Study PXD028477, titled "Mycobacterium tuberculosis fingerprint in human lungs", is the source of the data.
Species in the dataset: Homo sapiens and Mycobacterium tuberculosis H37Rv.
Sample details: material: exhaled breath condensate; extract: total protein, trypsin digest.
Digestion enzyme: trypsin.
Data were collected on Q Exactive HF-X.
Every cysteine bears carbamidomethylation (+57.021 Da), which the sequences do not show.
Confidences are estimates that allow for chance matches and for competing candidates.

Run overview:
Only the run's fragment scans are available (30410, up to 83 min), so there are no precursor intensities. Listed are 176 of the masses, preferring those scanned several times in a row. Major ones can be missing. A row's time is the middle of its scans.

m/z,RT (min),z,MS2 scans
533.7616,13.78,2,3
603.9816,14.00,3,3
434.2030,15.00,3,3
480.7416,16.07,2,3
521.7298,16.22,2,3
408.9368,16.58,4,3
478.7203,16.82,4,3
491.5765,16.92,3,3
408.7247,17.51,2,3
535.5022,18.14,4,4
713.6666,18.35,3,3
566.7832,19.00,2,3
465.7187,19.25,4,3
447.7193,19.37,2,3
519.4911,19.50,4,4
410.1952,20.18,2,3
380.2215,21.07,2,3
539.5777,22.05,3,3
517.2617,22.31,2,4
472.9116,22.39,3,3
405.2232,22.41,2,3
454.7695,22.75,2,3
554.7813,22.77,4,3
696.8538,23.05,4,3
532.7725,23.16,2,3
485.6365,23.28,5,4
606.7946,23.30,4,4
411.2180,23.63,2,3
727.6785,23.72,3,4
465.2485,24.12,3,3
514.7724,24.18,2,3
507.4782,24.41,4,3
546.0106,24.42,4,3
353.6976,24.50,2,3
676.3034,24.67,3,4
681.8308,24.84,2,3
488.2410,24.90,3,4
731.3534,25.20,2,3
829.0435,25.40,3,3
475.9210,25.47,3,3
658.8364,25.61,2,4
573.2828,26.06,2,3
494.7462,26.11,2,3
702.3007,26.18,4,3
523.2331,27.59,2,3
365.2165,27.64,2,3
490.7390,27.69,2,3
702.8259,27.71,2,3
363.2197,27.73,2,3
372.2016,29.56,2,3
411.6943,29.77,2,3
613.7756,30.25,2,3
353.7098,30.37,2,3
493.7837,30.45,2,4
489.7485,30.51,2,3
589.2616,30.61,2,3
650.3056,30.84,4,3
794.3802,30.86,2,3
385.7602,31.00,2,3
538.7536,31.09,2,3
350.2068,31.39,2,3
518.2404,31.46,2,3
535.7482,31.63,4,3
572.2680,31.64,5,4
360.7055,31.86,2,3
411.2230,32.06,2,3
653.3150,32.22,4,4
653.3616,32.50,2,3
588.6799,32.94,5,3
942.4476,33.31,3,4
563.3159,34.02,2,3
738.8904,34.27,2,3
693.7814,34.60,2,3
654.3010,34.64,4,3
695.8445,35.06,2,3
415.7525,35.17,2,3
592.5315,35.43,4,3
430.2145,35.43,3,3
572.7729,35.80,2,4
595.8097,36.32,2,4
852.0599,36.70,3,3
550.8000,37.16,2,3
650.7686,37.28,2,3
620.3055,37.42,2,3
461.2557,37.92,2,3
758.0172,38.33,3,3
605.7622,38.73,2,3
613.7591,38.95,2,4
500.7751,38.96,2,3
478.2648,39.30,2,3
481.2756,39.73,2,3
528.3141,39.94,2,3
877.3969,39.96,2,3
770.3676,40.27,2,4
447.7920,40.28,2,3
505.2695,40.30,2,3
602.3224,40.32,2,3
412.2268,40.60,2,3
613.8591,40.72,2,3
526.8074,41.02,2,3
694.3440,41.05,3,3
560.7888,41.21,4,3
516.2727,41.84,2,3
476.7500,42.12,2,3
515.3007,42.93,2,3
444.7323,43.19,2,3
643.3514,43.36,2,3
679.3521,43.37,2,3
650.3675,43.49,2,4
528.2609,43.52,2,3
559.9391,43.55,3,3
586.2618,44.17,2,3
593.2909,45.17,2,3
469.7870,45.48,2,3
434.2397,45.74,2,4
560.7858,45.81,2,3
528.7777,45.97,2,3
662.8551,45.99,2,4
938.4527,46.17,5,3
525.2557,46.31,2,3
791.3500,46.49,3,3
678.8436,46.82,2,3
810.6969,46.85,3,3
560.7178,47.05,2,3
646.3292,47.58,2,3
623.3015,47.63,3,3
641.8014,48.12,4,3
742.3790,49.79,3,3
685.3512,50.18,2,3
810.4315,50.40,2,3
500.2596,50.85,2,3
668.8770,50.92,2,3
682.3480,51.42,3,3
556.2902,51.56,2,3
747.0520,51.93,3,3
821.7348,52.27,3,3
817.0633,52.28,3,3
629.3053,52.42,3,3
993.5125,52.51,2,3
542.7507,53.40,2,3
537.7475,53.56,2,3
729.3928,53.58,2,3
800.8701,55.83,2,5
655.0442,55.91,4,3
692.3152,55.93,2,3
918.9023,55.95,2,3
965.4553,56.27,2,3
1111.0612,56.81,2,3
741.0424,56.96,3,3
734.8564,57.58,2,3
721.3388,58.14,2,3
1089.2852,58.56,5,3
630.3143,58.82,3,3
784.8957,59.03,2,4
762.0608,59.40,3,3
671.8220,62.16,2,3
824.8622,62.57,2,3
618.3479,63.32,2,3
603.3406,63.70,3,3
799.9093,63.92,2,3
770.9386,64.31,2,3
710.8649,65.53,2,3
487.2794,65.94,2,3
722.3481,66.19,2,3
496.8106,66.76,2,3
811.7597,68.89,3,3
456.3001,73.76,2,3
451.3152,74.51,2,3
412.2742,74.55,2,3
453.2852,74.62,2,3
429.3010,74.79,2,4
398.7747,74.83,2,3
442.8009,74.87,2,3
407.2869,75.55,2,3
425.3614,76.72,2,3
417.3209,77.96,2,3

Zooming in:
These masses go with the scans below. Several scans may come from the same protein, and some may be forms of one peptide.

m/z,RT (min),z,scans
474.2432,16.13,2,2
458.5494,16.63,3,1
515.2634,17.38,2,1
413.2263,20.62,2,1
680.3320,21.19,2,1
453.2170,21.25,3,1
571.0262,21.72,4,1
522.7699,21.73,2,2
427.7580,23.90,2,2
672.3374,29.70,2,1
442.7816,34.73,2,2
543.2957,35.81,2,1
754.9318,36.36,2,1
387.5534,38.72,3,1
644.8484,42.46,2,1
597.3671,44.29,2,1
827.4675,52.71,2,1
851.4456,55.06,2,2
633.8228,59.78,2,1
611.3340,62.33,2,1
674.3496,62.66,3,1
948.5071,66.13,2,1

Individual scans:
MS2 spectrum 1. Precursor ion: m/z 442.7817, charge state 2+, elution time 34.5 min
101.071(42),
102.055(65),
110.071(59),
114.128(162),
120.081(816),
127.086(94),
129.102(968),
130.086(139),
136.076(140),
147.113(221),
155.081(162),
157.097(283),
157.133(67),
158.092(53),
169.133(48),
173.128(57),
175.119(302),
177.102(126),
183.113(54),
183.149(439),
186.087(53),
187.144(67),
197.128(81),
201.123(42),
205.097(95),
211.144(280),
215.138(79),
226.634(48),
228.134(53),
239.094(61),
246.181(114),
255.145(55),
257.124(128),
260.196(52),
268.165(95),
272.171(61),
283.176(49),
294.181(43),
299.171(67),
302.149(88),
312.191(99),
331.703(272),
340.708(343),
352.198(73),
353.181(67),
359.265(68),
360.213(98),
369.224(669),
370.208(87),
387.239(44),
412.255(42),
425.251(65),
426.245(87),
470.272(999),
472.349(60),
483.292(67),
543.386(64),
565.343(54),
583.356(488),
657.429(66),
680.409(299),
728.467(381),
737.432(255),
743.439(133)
Peak labels:
- 129.102: a2
- 130.086: y1-NH3
- 147.113: y1
- 157.097: b2
- 228.134: b3
- 246.181: y2
- 257.124: internal ANA
- 299.171: internal NAL
- 359.265: y3
- 370.208: internal ANAL
- 412.255: internal NALL
- 472.349: y4
- 543.386: y5
- 657.429: y6
- 728.467: y7
Interpretation: GVANALLVK - near certain, 99%
Probable co-eluting peptide: FGPLTPPR [z=2] - y1 175.119, b2 205.097, y2 272.171, b3 302.149, y3 369.224, y4 470.272, y5 583.356, y6 680.409, y7 737.432

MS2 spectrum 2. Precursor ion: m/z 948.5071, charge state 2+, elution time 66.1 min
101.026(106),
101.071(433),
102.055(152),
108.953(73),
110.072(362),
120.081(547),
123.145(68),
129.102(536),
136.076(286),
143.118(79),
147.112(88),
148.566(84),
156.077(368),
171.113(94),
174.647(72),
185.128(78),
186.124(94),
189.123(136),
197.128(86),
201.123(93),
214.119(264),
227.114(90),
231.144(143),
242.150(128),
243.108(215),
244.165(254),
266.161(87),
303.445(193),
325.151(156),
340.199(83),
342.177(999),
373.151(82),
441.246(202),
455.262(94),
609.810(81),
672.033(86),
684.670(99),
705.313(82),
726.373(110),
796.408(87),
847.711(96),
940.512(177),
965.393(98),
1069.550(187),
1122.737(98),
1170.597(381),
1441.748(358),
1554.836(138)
Peak labels:
- 101.071: imm Q
- 102.055: imm E
- 110.072: imm H
- 143.118: internal IG-CO
- 156.077: y1
- 171.113: internal IG
- 185.128: internal LA
- 186.124: a2
- 201.123: internal VT
- 214.119: b2
- 227.114: y2
- 242.150: internal QI
- 243.108: internal NQ
- 325.151: b3-NH3
- 340.199: y3
- 342.177: b3
- 441.246: y4
- 455.262: b4
- 726.373: y7
- 940.512: y9
- 1069.550: y10
- 1170.597: y11
- 1441.748: y14
- 1554.836: y15
Interpretation: VNQIGTLTETLDAVTLAH - near certain, 99%

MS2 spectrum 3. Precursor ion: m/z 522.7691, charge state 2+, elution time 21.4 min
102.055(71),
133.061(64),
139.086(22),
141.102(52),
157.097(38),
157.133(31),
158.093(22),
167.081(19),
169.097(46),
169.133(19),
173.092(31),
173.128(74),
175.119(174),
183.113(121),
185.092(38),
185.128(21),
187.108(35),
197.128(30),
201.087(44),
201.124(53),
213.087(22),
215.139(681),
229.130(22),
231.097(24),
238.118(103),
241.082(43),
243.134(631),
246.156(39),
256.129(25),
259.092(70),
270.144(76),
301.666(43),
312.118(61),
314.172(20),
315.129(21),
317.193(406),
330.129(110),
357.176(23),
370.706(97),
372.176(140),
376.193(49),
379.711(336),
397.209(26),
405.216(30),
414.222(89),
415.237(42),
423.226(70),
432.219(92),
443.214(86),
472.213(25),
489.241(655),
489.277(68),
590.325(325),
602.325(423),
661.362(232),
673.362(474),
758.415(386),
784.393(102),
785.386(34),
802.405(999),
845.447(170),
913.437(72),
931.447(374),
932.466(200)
Peak labels:
- 102.055: imm E
- 157.133: internal AL-CO
- 158.093: y1-NH3
- 173.092: internal EA-CO
- 175.119: y1
- 185.128: internal AL
- 201.087: internal EA
- 215.139: a2
- 229.130: y2-NH3
- 231.097: internal EE-CO
- 241.082: internal EE-H2O
- 243.134: b2
- 246.156: y2
- 259.092: internal EE
- 301.666: y6 2+
- 312.118: internal EEA-H2O
- 314.172: internal EAL
- 315.129: internal GDAA
- 317.193: y3
- 330.129: internal EEA
- 357.176: internal ALGD
- 372.176: b3
- 432.219: y4
- 443.214: b4
- 472.213: y5-NH3
- 489.241: y5
- 602.325: y6
- 673.362: y7
- 784.393: y8-H2O
- 802.405: y8
- 913.437: y9-H2O
- 931.447: y9
Interpretation: IEEALGDAAR - near certain, 99%
Probable co-eluting peptide: LSSPATLNSR [z=2] - b2 201.124, y3 376.193, y4 489.277, y5 590.325, y6 661.362, y7 758.415, y8 845.447

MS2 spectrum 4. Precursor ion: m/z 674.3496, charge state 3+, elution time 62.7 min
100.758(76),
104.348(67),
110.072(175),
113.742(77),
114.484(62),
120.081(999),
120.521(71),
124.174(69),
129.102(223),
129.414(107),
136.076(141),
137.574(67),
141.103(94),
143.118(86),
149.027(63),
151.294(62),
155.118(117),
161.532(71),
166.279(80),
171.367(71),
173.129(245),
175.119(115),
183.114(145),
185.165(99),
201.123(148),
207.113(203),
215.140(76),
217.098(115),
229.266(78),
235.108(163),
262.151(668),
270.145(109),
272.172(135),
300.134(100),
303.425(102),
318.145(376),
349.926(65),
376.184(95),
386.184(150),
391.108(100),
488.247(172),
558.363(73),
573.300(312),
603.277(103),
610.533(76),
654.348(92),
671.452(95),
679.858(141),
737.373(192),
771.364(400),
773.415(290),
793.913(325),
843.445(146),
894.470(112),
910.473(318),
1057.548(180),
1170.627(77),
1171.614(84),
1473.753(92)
Peak labels:
- 110.072: imm H
- 120.081: imm F
- 173.129: internal TV-CO
- 175.119: y1
- 183.114: internal TV-H2O
- 201.123: internal TV
- 207.113: a2
- 215.140: internal TL
- 217.098: b2-H2O
- 235.108: b2
- 262.151: y2
- 318.145: b3-H2O
- 573.300: y5
- 679.858: y12 2+
- 737.373: y13 2+
- 773.415: y7
- 793.913: y14 2+
- 843.445: y15 2+
- 910.473: y8
- 1057.548: y9
- 1170.627: y10
Interpretation: FSTVIDSTLFHSLPVDSR - near certain, 99%

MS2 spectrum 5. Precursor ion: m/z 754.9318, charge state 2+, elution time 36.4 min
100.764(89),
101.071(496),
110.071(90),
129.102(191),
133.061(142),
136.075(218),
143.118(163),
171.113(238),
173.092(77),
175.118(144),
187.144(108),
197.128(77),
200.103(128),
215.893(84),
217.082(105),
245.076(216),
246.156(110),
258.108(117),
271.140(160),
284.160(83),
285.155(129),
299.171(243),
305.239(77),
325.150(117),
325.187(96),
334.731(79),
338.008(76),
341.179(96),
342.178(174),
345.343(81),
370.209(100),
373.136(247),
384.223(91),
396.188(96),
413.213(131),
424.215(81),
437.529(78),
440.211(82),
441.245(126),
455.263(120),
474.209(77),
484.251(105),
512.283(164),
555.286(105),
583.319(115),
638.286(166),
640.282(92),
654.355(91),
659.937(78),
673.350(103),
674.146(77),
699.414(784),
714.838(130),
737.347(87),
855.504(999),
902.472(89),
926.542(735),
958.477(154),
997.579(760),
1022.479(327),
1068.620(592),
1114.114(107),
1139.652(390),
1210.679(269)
Peak labels:
- 101.071: imm Q
- 143.118: a2
- 171.113: b2
- 173.092: internal TA
- 175.118: y1
- 197.128: internal VP
- 200.103: internal AQ
- 246.156: y2
- 271.140: internal AQA
- 285.155: internal AAAA
- 299.171: b3
- 325.187: internal AGVP
- 341.179: internal PTAA
- 342.178: internal AQAA
- 370.209: b4
- 424.215: b5-NH3
- 441.245: b5
- 455.263: y10-NH3 2+
- 512.283: b6
- 583.319: b7
- 654.355: b8
- 699.414: y7
- 855.504: y9
- 926.542: y10
- 997.579: y11
- 1068.620: y12
- 1139.652: y13
- 1210.679: y14
Interpretation: VAQAAAAAGVPTAALAR - near certain, 99%

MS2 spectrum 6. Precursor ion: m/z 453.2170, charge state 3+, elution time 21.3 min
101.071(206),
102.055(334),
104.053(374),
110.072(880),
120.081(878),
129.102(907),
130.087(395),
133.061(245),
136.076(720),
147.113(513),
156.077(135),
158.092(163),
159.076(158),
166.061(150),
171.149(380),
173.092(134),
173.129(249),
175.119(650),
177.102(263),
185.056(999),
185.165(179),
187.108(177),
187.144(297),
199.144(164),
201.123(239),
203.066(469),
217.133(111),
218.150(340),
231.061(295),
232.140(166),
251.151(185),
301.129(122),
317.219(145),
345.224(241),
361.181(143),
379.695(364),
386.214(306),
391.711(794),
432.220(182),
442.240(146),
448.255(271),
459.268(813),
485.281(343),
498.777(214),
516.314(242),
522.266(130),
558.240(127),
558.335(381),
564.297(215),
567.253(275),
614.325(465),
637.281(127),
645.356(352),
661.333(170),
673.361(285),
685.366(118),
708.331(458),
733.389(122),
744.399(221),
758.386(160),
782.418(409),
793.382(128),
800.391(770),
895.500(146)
Peak labels:
- 101.071: imm Q
- 102.055: imm E
- 104.053: imm M
- 110.072: imm H
- 129.102: y1-H2O
- 130.087: y1-NH3
- 147.113: y1
- 201.123: y2-NH3
- 203.066: a2
- 218.150: y2
- 231.061: b2
- 317.219: y3
- 391.711: y7 2+
- 448.255: y8 2+
- 498.777: y9 2+
- 516.314: y5
- 564.297: y10 2+
- 645.356: y6
- 782.418: y7
- 895.500: y8
Interpretation: DDMTLHEAQVAK - near certain, 99%

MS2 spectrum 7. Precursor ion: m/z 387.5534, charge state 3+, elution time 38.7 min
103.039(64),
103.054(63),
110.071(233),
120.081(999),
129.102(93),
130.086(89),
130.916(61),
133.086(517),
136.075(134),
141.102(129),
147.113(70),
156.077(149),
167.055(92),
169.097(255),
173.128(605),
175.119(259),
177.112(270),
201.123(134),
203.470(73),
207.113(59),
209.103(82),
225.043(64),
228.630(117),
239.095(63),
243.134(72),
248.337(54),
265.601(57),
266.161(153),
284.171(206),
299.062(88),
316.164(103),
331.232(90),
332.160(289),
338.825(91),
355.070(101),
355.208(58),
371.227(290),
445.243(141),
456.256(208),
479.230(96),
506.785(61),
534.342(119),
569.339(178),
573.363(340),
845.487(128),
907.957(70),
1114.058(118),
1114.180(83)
Peak labels:
- 110.071: imm H
- 120.081: imm F
- 129.102: y1-H2O
- 130.086: y1-NH3
- 136.075: imm Y
- 147.113: y1
- 228.630: y4 2+
- 266.161: y2-H2O
- 284.171: y2
- 316.164: b3
- 332.160: internal PAY
- 355.208: y3
- 445.243: internal PAYL
- 456.256: y4
- 479.230: b4
- 569.339: y5
- 845.487: y7
Interpretation: FPAYLLTAHK - near certain, 99%

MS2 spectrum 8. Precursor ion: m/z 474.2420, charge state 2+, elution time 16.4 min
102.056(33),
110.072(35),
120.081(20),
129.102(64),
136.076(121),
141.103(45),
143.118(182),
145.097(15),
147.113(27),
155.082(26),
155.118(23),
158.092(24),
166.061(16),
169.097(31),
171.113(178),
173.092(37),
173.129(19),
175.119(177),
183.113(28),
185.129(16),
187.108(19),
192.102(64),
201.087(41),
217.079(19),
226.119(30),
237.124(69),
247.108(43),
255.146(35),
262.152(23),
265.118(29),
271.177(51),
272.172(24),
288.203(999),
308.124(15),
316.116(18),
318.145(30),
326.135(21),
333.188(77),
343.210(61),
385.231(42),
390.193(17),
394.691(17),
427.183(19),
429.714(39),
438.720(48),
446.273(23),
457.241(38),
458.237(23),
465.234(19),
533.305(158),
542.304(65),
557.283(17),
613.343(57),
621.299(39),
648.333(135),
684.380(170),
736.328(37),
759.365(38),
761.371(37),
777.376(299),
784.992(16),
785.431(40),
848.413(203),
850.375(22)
Peak labels:
- 102.056: imm E
- 143.118: a2
- 158.092: y1-NH3
- 171.113: b2
- 175.119: y1
- 262.152: y2
- 316.116: internal AED
- 333.188: y3
- 446.273: y4
- 465.234: p-H2O 2+
- 533.305: y5
- 648.333: y6
- 759.365: y7-H2O
- 777.376: y7
- 848.413: y8
Interpretation: VAEDSLASR - near certain, 99%

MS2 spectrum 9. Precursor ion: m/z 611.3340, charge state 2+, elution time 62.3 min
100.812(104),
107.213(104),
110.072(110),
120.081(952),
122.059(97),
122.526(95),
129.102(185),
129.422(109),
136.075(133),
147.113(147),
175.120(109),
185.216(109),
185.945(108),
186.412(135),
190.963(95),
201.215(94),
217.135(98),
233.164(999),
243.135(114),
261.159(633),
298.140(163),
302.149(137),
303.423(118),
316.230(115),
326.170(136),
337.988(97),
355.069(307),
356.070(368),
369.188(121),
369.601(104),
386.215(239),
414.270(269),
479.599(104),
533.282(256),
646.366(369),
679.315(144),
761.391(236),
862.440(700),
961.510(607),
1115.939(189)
Peak labels:
- 120.081: imm F
- 175.120: y1
- 233.164: a2
- 261.159: b2
- 302.149: internal FPG
- 369.188: y4-NH3
- 386.215: y4
- 533.282: y5
- 646.366: y6
- 761.391: y7
- 862.440: y8
- 961.510: y9
Interpretation: FIVTDIFPGGR - near certain, 99%

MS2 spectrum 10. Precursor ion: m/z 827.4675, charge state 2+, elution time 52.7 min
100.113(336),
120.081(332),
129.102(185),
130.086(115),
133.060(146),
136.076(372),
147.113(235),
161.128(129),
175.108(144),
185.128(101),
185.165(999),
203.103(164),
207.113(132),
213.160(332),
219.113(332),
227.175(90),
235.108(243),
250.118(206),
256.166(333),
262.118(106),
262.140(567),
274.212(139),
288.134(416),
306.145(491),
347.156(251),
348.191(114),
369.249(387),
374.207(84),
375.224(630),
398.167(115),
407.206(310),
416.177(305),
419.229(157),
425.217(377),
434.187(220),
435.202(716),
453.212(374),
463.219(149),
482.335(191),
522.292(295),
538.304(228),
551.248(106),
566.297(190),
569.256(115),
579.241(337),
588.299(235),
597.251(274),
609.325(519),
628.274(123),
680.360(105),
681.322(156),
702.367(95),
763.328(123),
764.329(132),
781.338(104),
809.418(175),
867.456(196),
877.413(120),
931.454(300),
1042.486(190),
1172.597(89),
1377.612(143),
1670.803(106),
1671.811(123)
Peak labels:
- 129.102: y1-H2O
- 130.086: y1-NH3
- 147.113: y1
- 185.128: b2
- 256.166: b3
- 369.249: b4
- 482.335: b5
- 588.299: y6
- 867.456: y9-CH4SO
- 931.454: y9
- 1042.486: y10-NH3
- 1172.597: y11
Interpretation: IAALLIQPVM(ox)PESAGK - very likely, 90%

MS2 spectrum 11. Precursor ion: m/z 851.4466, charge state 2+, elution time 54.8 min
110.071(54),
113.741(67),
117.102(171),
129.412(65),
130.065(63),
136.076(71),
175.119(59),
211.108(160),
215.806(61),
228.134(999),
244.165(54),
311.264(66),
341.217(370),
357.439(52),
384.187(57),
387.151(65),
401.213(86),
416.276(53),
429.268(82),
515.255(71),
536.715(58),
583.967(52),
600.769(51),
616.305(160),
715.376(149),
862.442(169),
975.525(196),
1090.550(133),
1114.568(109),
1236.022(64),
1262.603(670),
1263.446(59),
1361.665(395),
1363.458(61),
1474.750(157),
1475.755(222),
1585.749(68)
Peak labels:
- 175.119: y1
- 211.108: b2-NH3
- 228.134: b2
- 341.217: b3
- 384.187: y3-NH3
- 387.151: internal VGDD
- 401.213: y3
- 515.255: y4
- 616.305: y5
- 715.376: y6
- 862.442: y7
- 975.525: y8
- 1090.550: y9
- 1262.603: y11
- 1361.665: y12
- 1474.750: y13
- 1475.755: y13 M+1
Interpretation: VQIVGDDIFVTNPER - near certain, 99%

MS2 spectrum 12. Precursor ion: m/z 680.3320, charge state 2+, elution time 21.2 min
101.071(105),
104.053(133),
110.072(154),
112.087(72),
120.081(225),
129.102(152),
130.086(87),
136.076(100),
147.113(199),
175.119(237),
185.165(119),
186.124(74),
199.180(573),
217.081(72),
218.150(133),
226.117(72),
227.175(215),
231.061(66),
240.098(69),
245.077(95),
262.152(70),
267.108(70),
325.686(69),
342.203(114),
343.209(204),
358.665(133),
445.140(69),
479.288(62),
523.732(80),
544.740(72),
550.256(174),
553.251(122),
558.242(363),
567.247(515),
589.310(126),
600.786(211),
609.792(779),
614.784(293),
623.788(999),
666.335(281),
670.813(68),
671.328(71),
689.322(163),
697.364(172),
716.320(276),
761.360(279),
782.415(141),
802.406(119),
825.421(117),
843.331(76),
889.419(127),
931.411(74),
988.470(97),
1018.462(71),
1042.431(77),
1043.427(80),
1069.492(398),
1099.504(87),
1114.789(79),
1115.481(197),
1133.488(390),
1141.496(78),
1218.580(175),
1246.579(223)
Peak labels:
- 101.071: imm Q
- 104.053: imm M
- 112.087: imm R-NH3
- 175.119: y1
- 199.180: a2
- 217.081: internal DE-CO
- 227.175: b2
- 245.077: internal DE
- 342.203: b3
- 343.209: y3
- 558.242: y10-H2O 2+
- 567.247: y10 2+
- 589.310: y5
- 614.784: y11-H2O 2+
- 623.788: y11 2+
- 671.328: p-H2O 2+
- 697.364: y7-CH4SO
- 761.360: y7
- 825.421: y8-CH4SO
- 889.419: y8
- 1018.462: y9
- 1069.492: y10-CH4SO
- 1115.481: y10-H2O
- 1133.488: y10
- 1246.579: y11
Interpretation: IIDEQGDVM(ox)PAR - near certain, 99%

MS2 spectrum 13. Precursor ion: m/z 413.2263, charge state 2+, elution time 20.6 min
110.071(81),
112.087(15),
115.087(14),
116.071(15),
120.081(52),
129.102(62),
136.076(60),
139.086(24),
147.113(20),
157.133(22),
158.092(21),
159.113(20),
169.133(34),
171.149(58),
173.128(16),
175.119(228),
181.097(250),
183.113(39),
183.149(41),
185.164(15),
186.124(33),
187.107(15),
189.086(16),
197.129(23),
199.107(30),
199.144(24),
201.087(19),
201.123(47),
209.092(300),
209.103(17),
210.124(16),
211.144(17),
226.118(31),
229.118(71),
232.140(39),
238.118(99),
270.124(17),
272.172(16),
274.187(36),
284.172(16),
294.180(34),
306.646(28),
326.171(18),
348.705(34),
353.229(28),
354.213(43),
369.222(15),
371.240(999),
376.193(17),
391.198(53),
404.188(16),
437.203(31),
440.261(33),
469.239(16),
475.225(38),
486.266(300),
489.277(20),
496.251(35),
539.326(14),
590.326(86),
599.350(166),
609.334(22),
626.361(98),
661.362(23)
Peak labels:
- 112.087: imm R-NH3
- 158.092: y1-NH3
- 169.133: internal PV-CO
- 175.119: y1
- 183.149: internal PI-CO
- 197.129: internal PV
- 199.107: a2
- 201.123: internal ID-CO
- 209.092: b2-H2O
- 211.144: internal PI
- 229.118: internal ID
- 274.187: y2
- 326.171: internal PID
- 348.705: y6 2+
- 353.229: y3-H2O
- 354.213: y3-NH3
- 371.240: y3
- 437.203: b4-H2O
- 469.239: y4-NH3
- 486.266: y4
- 599.350: y5
Interpretation: EPIDPVR - near certain, 98%

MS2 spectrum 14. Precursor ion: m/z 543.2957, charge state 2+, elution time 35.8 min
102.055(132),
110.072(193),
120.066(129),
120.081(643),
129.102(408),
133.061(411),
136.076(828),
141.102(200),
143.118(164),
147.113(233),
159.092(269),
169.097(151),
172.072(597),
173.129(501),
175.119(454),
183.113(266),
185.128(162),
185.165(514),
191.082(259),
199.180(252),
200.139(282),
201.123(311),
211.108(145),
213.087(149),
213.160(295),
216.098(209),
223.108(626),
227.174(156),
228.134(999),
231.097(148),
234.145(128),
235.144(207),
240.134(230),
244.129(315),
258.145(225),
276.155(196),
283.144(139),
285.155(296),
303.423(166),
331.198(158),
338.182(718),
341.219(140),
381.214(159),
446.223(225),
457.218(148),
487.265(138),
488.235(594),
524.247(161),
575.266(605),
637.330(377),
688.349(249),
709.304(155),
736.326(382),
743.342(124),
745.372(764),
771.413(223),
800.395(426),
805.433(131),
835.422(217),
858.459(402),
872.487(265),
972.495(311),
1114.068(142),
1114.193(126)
Peak labels:
- 102.055: imm E
- 129.102: y1-H2O
- 147.113: y1
- 200.139: a2
- 211.108: b2-NH3
- 228.134: b2
- 258.145: y2-H2O
- 276.155: y2
- 285.155: internal NLG
- 341.219: b3
- 381.214: b4-NH3
- 488.235: y4
- 575.266: y5
- 688.349: y6
- 745.372: y7
- 858.459: y8
- 972.495: y9
Interpretation: INLGLSPDEK - near certain, 99%

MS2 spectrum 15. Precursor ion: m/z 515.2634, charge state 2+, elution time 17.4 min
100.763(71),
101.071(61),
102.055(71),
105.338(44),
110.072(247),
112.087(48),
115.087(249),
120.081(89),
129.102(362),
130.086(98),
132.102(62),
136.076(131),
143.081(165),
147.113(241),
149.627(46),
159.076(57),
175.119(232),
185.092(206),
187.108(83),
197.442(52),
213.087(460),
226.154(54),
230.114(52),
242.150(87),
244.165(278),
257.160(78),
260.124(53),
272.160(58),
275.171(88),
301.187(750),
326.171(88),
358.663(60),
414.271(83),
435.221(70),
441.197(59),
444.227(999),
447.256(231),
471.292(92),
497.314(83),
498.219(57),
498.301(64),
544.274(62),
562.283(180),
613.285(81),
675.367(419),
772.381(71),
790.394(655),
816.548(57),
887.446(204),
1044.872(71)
Peak labels:
- 101.071: imm Q
- 115.087: a2
- 129.102: y1-H2O
- 130.086: y1-NH3
- 143.081: b2
- 147.113: y1
- 185.092: internal PD-CO
- 213.087: internal PD
- 230.114: internal TQ
- 257.160: y2-H2O
- 275.171: y2
- 326.171: internal PDL
- 435.221: y8-H2O 2+
- 441.197: internal PDLD
- 444.227: y8 2+
- 447.256: y4
- 544.274: y5-H2O
- 562.283: y5
- 613.285: internal PDLDAT
- 675.367: y6
- 772.381: y7-H2O
- 790.394: y7
- 887.446: y8
Interpretation: AAPDLDATQK - near certain, 99%

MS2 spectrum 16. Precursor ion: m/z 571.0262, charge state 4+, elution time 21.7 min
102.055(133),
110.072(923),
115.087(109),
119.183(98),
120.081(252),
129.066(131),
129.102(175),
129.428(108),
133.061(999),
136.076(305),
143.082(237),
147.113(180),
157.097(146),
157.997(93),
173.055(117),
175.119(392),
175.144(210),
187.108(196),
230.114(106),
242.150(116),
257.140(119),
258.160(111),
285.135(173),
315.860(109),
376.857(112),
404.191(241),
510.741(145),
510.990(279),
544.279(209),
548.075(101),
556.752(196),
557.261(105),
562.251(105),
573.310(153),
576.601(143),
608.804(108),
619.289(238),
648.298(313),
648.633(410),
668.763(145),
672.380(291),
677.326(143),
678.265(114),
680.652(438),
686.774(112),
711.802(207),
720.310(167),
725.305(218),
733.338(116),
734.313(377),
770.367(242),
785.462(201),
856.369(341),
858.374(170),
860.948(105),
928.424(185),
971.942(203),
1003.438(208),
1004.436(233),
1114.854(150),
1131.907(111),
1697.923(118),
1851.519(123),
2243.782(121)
Peak labels:
- 102.055: imm E
- 110.072: imm H
- 115.087: a2
- 143.082: b2
- 175.119: y1
- 242.150: b3
- 404.191: y4
- 510.741: y20 4+
- 510.990: y20 4+ M+1
- 544.279: y10 2+
- 576.601: y16 3+
- 608.804: y11 2+
- 619.289: y18 3+
- 648.298: y19 3+
- 648.633: y19 3+ M+1
- 677.326: y12 2+
- 680.652: y20 3+
- 733.338: y13-NH3 2+
- 770.367: y14 2+
- 928.424: b11
- 971.942: y19 2+
Interpretation: AAVPSGASTGEHEAVELRDGGDR - near certain, 99%
Probable co-eluting peptide: AGTQIVGGVNAR [z=2] - b2 129.066, b3 230.114, y6 573.310, y7 672.380, y8 785.462

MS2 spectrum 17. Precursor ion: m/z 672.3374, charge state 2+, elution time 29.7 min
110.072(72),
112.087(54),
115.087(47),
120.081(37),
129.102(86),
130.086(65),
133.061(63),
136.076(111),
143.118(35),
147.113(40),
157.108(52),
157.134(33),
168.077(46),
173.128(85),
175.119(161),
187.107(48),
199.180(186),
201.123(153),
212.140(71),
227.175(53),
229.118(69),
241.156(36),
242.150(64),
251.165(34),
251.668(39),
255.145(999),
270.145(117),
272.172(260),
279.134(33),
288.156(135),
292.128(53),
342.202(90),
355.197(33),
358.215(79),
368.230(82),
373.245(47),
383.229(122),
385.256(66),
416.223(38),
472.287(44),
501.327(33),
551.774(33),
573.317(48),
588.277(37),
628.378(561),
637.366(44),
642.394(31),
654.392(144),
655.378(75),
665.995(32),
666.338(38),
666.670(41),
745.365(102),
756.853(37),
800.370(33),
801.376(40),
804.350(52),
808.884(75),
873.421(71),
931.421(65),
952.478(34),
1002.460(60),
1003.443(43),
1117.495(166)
Relative to scan 12, the neutral mass is about 15.99 Da lighter. Shared peaks include scan 12's b2, b3 and y1. Moved by the same mass: scan 12's y5 to 573.317, y7 to 745.365, y8 to 873.421, y9 to 1002.460, y10 to 1117.495.
Peak labels:
- 112.087: imm R-NH3
- 157.108: y1-H2O
- 175.119: y1
- 199.180: a2
- 227.175: b2
- 342.202: b3
- 573.317: y5
- 745.365: y7
- 873.421: y8
- 1002.460: y9
- 1117.495: y10
Interpretation: IIDEQGDVMPAR - very likely, 95%

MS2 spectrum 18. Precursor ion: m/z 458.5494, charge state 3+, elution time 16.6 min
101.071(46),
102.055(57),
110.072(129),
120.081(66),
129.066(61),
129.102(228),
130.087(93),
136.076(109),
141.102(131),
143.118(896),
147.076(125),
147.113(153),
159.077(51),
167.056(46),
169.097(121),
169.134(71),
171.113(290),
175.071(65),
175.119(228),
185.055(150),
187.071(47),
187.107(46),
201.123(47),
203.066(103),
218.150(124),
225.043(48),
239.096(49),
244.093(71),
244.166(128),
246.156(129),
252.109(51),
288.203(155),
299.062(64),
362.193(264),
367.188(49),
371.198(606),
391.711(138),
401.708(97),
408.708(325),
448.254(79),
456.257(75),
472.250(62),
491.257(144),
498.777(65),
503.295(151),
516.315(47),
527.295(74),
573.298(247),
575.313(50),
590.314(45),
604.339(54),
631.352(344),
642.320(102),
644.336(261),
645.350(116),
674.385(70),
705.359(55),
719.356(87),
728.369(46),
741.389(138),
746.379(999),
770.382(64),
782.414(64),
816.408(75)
Against scan 6, the neutral mass is about 16.00 Da heavier. Recurring here: scan 6's y1, y2, y5, y6, y7, y7 2+, y8 2+ and y9 2+.
Peak labels:
- 101.071: imm Q
- 102.055: imm E
- 110.072: imm H
- 129.102: y1-H2O
- 130.087: y1-NH3
- 147.113: y1
- 201.123: y2-NH3
- 203.066: a2
- 218.150: y2
- 391.711: y7 2+
- 448.254: y8 2+
- 498.777: y9 2+
- 516.315: y5
- 645.350: y6
- 782.414: y7
Interpretation: DDM(ox)TLHEAQVAK - very likely, 90%

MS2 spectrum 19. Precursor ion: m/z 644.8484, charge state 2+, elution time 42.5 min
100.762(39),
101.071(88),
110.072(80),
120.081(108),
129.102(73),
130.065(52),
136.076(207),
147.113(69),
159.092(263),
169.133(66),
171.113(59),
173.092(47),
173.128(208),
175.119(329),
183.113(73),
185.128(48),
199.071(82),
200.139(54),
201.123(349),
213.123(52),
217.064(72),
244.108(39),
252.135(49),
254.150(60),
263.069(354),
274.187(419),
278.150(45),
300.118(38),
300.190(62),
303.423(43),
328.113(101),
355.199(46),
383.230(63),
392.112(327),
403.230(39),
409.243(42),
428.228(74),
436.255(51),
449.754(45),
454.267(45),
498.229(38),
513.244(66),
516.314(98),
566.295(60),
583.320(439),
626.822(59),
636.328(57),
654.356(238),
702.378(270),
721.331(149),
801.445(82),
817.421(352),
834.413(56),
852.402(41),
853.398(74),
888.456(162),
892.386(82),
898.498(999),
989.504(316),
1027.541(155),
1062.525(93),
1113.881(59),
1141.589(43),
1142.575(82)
Peak labels:
- 136.076: imm Y
- 173.092: internal TA
- 173.128: a2
- 175.119: y1
- 183.113: b2-H2O
- 201.123: b2
- 274.187: y2
- 300.190: b3
- 383.230: b4-H2O
- 454.267: b5-H2O
- 566.295: y5-NH3
- 583.320: y5
- 636.328: p-NH3 2+
- 654.356: y6
- 817.421: y7
- 888.456: y8
- 989.504: y9
Interpretation: SLVTAYAPPDVR - near certain, 99%

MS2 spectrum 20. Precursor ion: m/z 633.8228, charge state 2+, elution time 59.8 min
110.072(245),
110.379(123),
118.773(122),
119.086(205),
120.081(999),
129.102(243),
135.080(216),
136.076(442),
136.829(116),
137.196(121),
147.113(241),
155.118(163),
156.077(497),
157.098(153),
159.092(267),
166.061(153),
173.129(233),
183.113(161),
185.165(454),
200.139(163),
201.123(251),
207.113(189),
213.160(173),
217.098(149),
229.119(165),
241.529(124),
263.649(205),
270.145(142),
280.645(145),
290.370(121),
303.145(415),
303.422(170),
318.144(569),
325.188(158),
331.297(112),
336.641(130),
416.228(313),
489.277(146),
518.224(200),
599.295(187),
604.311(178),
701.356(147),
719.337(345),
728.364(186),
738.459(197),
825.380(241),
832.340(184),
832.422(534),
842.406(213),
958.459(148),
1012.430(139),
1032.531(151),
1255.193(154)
Against scan 4, the neutral mass is about 754.40 Da lighter. Shifted by that mass: scan 4's y8 to 156.077 (y1 here), y9 to 303.145 (y2 here), y10 to 416.228 (y3 here).
Peak labels:
- 110.072: imm H
- 120.081: imm F
- 156.077: y1
- 207.113: a2
- 217.098: b2-H2O
- 303.145: y2
- 318.144: b3-H2O
- 416.228: y3
- 604.311: y5
- 719.337: y6
- 832.422: y7
- 1032.531: y9
Interpretation: FSTVIDSTLFH - near certain, 99%

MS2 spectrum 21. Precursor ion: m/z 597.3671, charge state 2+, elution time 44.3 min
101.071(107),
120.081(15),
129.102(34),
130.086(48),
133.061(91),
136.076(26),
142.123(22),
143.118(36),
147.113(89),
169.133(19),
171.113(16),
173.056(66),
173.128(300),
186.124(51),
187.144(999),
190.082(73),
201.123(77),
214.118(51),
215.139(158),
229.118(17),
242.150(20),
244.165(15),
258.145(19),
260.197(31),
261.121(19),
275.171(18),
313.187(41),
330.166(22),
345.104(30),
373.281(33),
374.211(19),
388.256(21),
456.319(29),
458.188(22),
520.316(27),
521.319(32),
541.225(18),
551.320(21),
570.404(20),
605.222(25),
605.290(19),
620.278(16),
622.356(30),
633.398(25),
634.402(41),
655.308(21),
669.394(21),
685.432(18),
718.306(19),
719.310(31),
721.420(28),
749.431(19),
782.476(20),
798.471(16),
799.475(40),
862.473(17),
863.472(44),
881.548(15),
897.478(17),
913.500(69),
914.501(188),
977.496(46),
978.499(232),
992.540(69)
Peak labels:
- 129.102: y1-H2O
- 130.086: y1-NH3
- 147.113: y1
- 186.124: a2
- 214.118: b2
- 244.165: y2
- 313.187: b3
- 669.394: y7
- 782.476: y8
- 881.548: y9
Interpretation: NVVVLGPGTIPK - very likely, 90%

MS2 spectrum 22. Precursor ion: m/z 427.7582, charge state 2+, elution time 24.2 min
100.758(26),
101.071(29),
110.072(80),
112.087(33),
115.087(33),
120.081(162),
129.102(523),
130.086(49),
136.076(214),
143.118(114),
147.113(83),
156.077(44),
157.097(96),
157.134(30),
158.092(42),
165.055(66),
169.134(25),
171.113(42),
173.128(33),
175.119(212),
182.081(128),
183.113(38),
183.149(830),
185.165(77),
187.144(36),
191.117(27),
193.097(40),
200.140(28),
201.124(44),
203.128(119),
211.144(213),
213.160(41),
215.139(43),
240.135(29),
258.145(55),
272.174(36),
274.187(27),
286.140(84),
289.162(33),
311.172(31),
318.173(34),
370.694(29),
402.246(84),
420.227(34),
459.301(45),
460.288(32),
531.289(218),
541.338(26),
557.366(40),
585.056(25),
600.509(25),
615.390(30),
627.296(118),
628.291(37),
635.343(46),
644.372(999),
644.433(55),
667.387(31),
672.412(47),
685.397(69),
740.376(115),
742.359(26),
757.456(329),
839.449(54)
Peak labels:
- 101.071: imm Q
- 112.087: imm R-NH3
- 158.092: y1-NH3
- 175.119: y1
- 183.149: a2
- 211.144: b2
- 274.187: y2
- 402.246: y3
- 531.289: y4
- 644.372: y5
- 757.456: y6
Interpretation: PIIEQVR - near certain, 99%
Probable co-eluting peptide: GVDGIVLSNHGGR [z=3] - b2 157.097, y3 289.162, y6 627.296, y7 740.376, y8 839.449

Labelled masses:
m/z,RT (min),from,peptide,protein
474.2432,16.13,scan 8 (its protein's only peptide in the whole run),VAEDSLASR,fadE27 (rests on one peptide)
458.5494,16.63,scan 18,DDM(ox)TLHEAQVAK,mmaA3
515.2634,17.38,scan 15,AAPDLDATQK,espI
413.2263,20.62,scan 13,EPIDPVR,coaBC
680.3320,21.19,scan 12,IIDEQGDVM(ox)PAR,pks16
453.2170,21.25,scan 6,DDMTLHEAQVAK,mmaA3
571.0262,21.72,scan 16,AAVPSGASTGEHEAVELRDGGDR,eno
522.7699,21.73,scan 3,IEEALGDAAR,eno
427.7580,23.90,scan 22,PIIEQVR,eno
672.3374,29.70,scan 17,IIDEQGDVMPAR,pks16
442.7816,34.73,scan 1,GVANALLVK,eno
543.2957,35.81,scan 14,INLGLSPDEK,espI
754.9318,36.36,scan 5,VAQAAAAAGVPTAALAR,metG
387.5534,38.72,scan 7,FPAYLLTAHK,2-heptyl-1-hydroxyquinolin-4(1H)-one methyltransferase (O69667)
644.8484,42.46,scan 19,SLVTAYAPPDVR,fadE35
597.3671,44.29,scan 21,NVVVLGPGTIPK,pks16
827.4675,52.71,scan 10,IAALLIQPVM(ox)PESAGK,metG
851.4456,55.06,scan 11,VQIVGDDIFVTNPER,eno
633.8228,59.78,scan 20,FSTVIDSTLFH,2-heptyl-1-hydroxyquinolin-4(1H)-one methyltransferase (O69667)
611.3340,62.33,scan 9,FIVTDIFPGGR,mmaA3
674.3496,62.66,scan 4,FSTVIDSTLFHSLPVDSR,2-heptyl-1-hydroxyquinolin-4(1H)-one methyltransferase (O69667)
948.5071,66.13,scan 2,VNQIGTLTETLDAVTLAH,eno

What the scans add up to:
- Scans 1, 2, 3, 11, 16 and 22: 6 peptides of Enolase (eno, P9WNL1). These scans cover residues 2-8, 35-57, 305-319, 327-353 and 405-414 of its 429 residues.
- Scans 4, 7 and 20: 3 peptides of 2-heptyl-1-hydroxyquinolin-4(1H)-one methyltransferase (Rv3699, O69667). These scans cover residues 113-130 and 222-231 of its 233 residues.
- Scans 5 and 10: 2 peptides of Methionine--tRNA ligase (metG, P9WFU5). These scans cover residues 55-71 and 458-473 of its 519 residues.
- Scans 6, 9 and 18: 2 peptides of Methoxy mycolic acid synthase MmaA3 (mmaA3, P0CH91). These scans cover residues 47-58 and 200-210 of its 293 residues.
- Scans 12, 17 and 21: 2 peptides of Putative ligase Rv1013 (pks16, O05598). These scans cover residues 373-384 and 517-528 of its 544 residues.
- Scans 14 and 15: 2 peptides of ESX-1 secretion-associated protein EspI (espI, P9WJC5). These scans cover residues 339-348 and 391-400 of its 666 residues.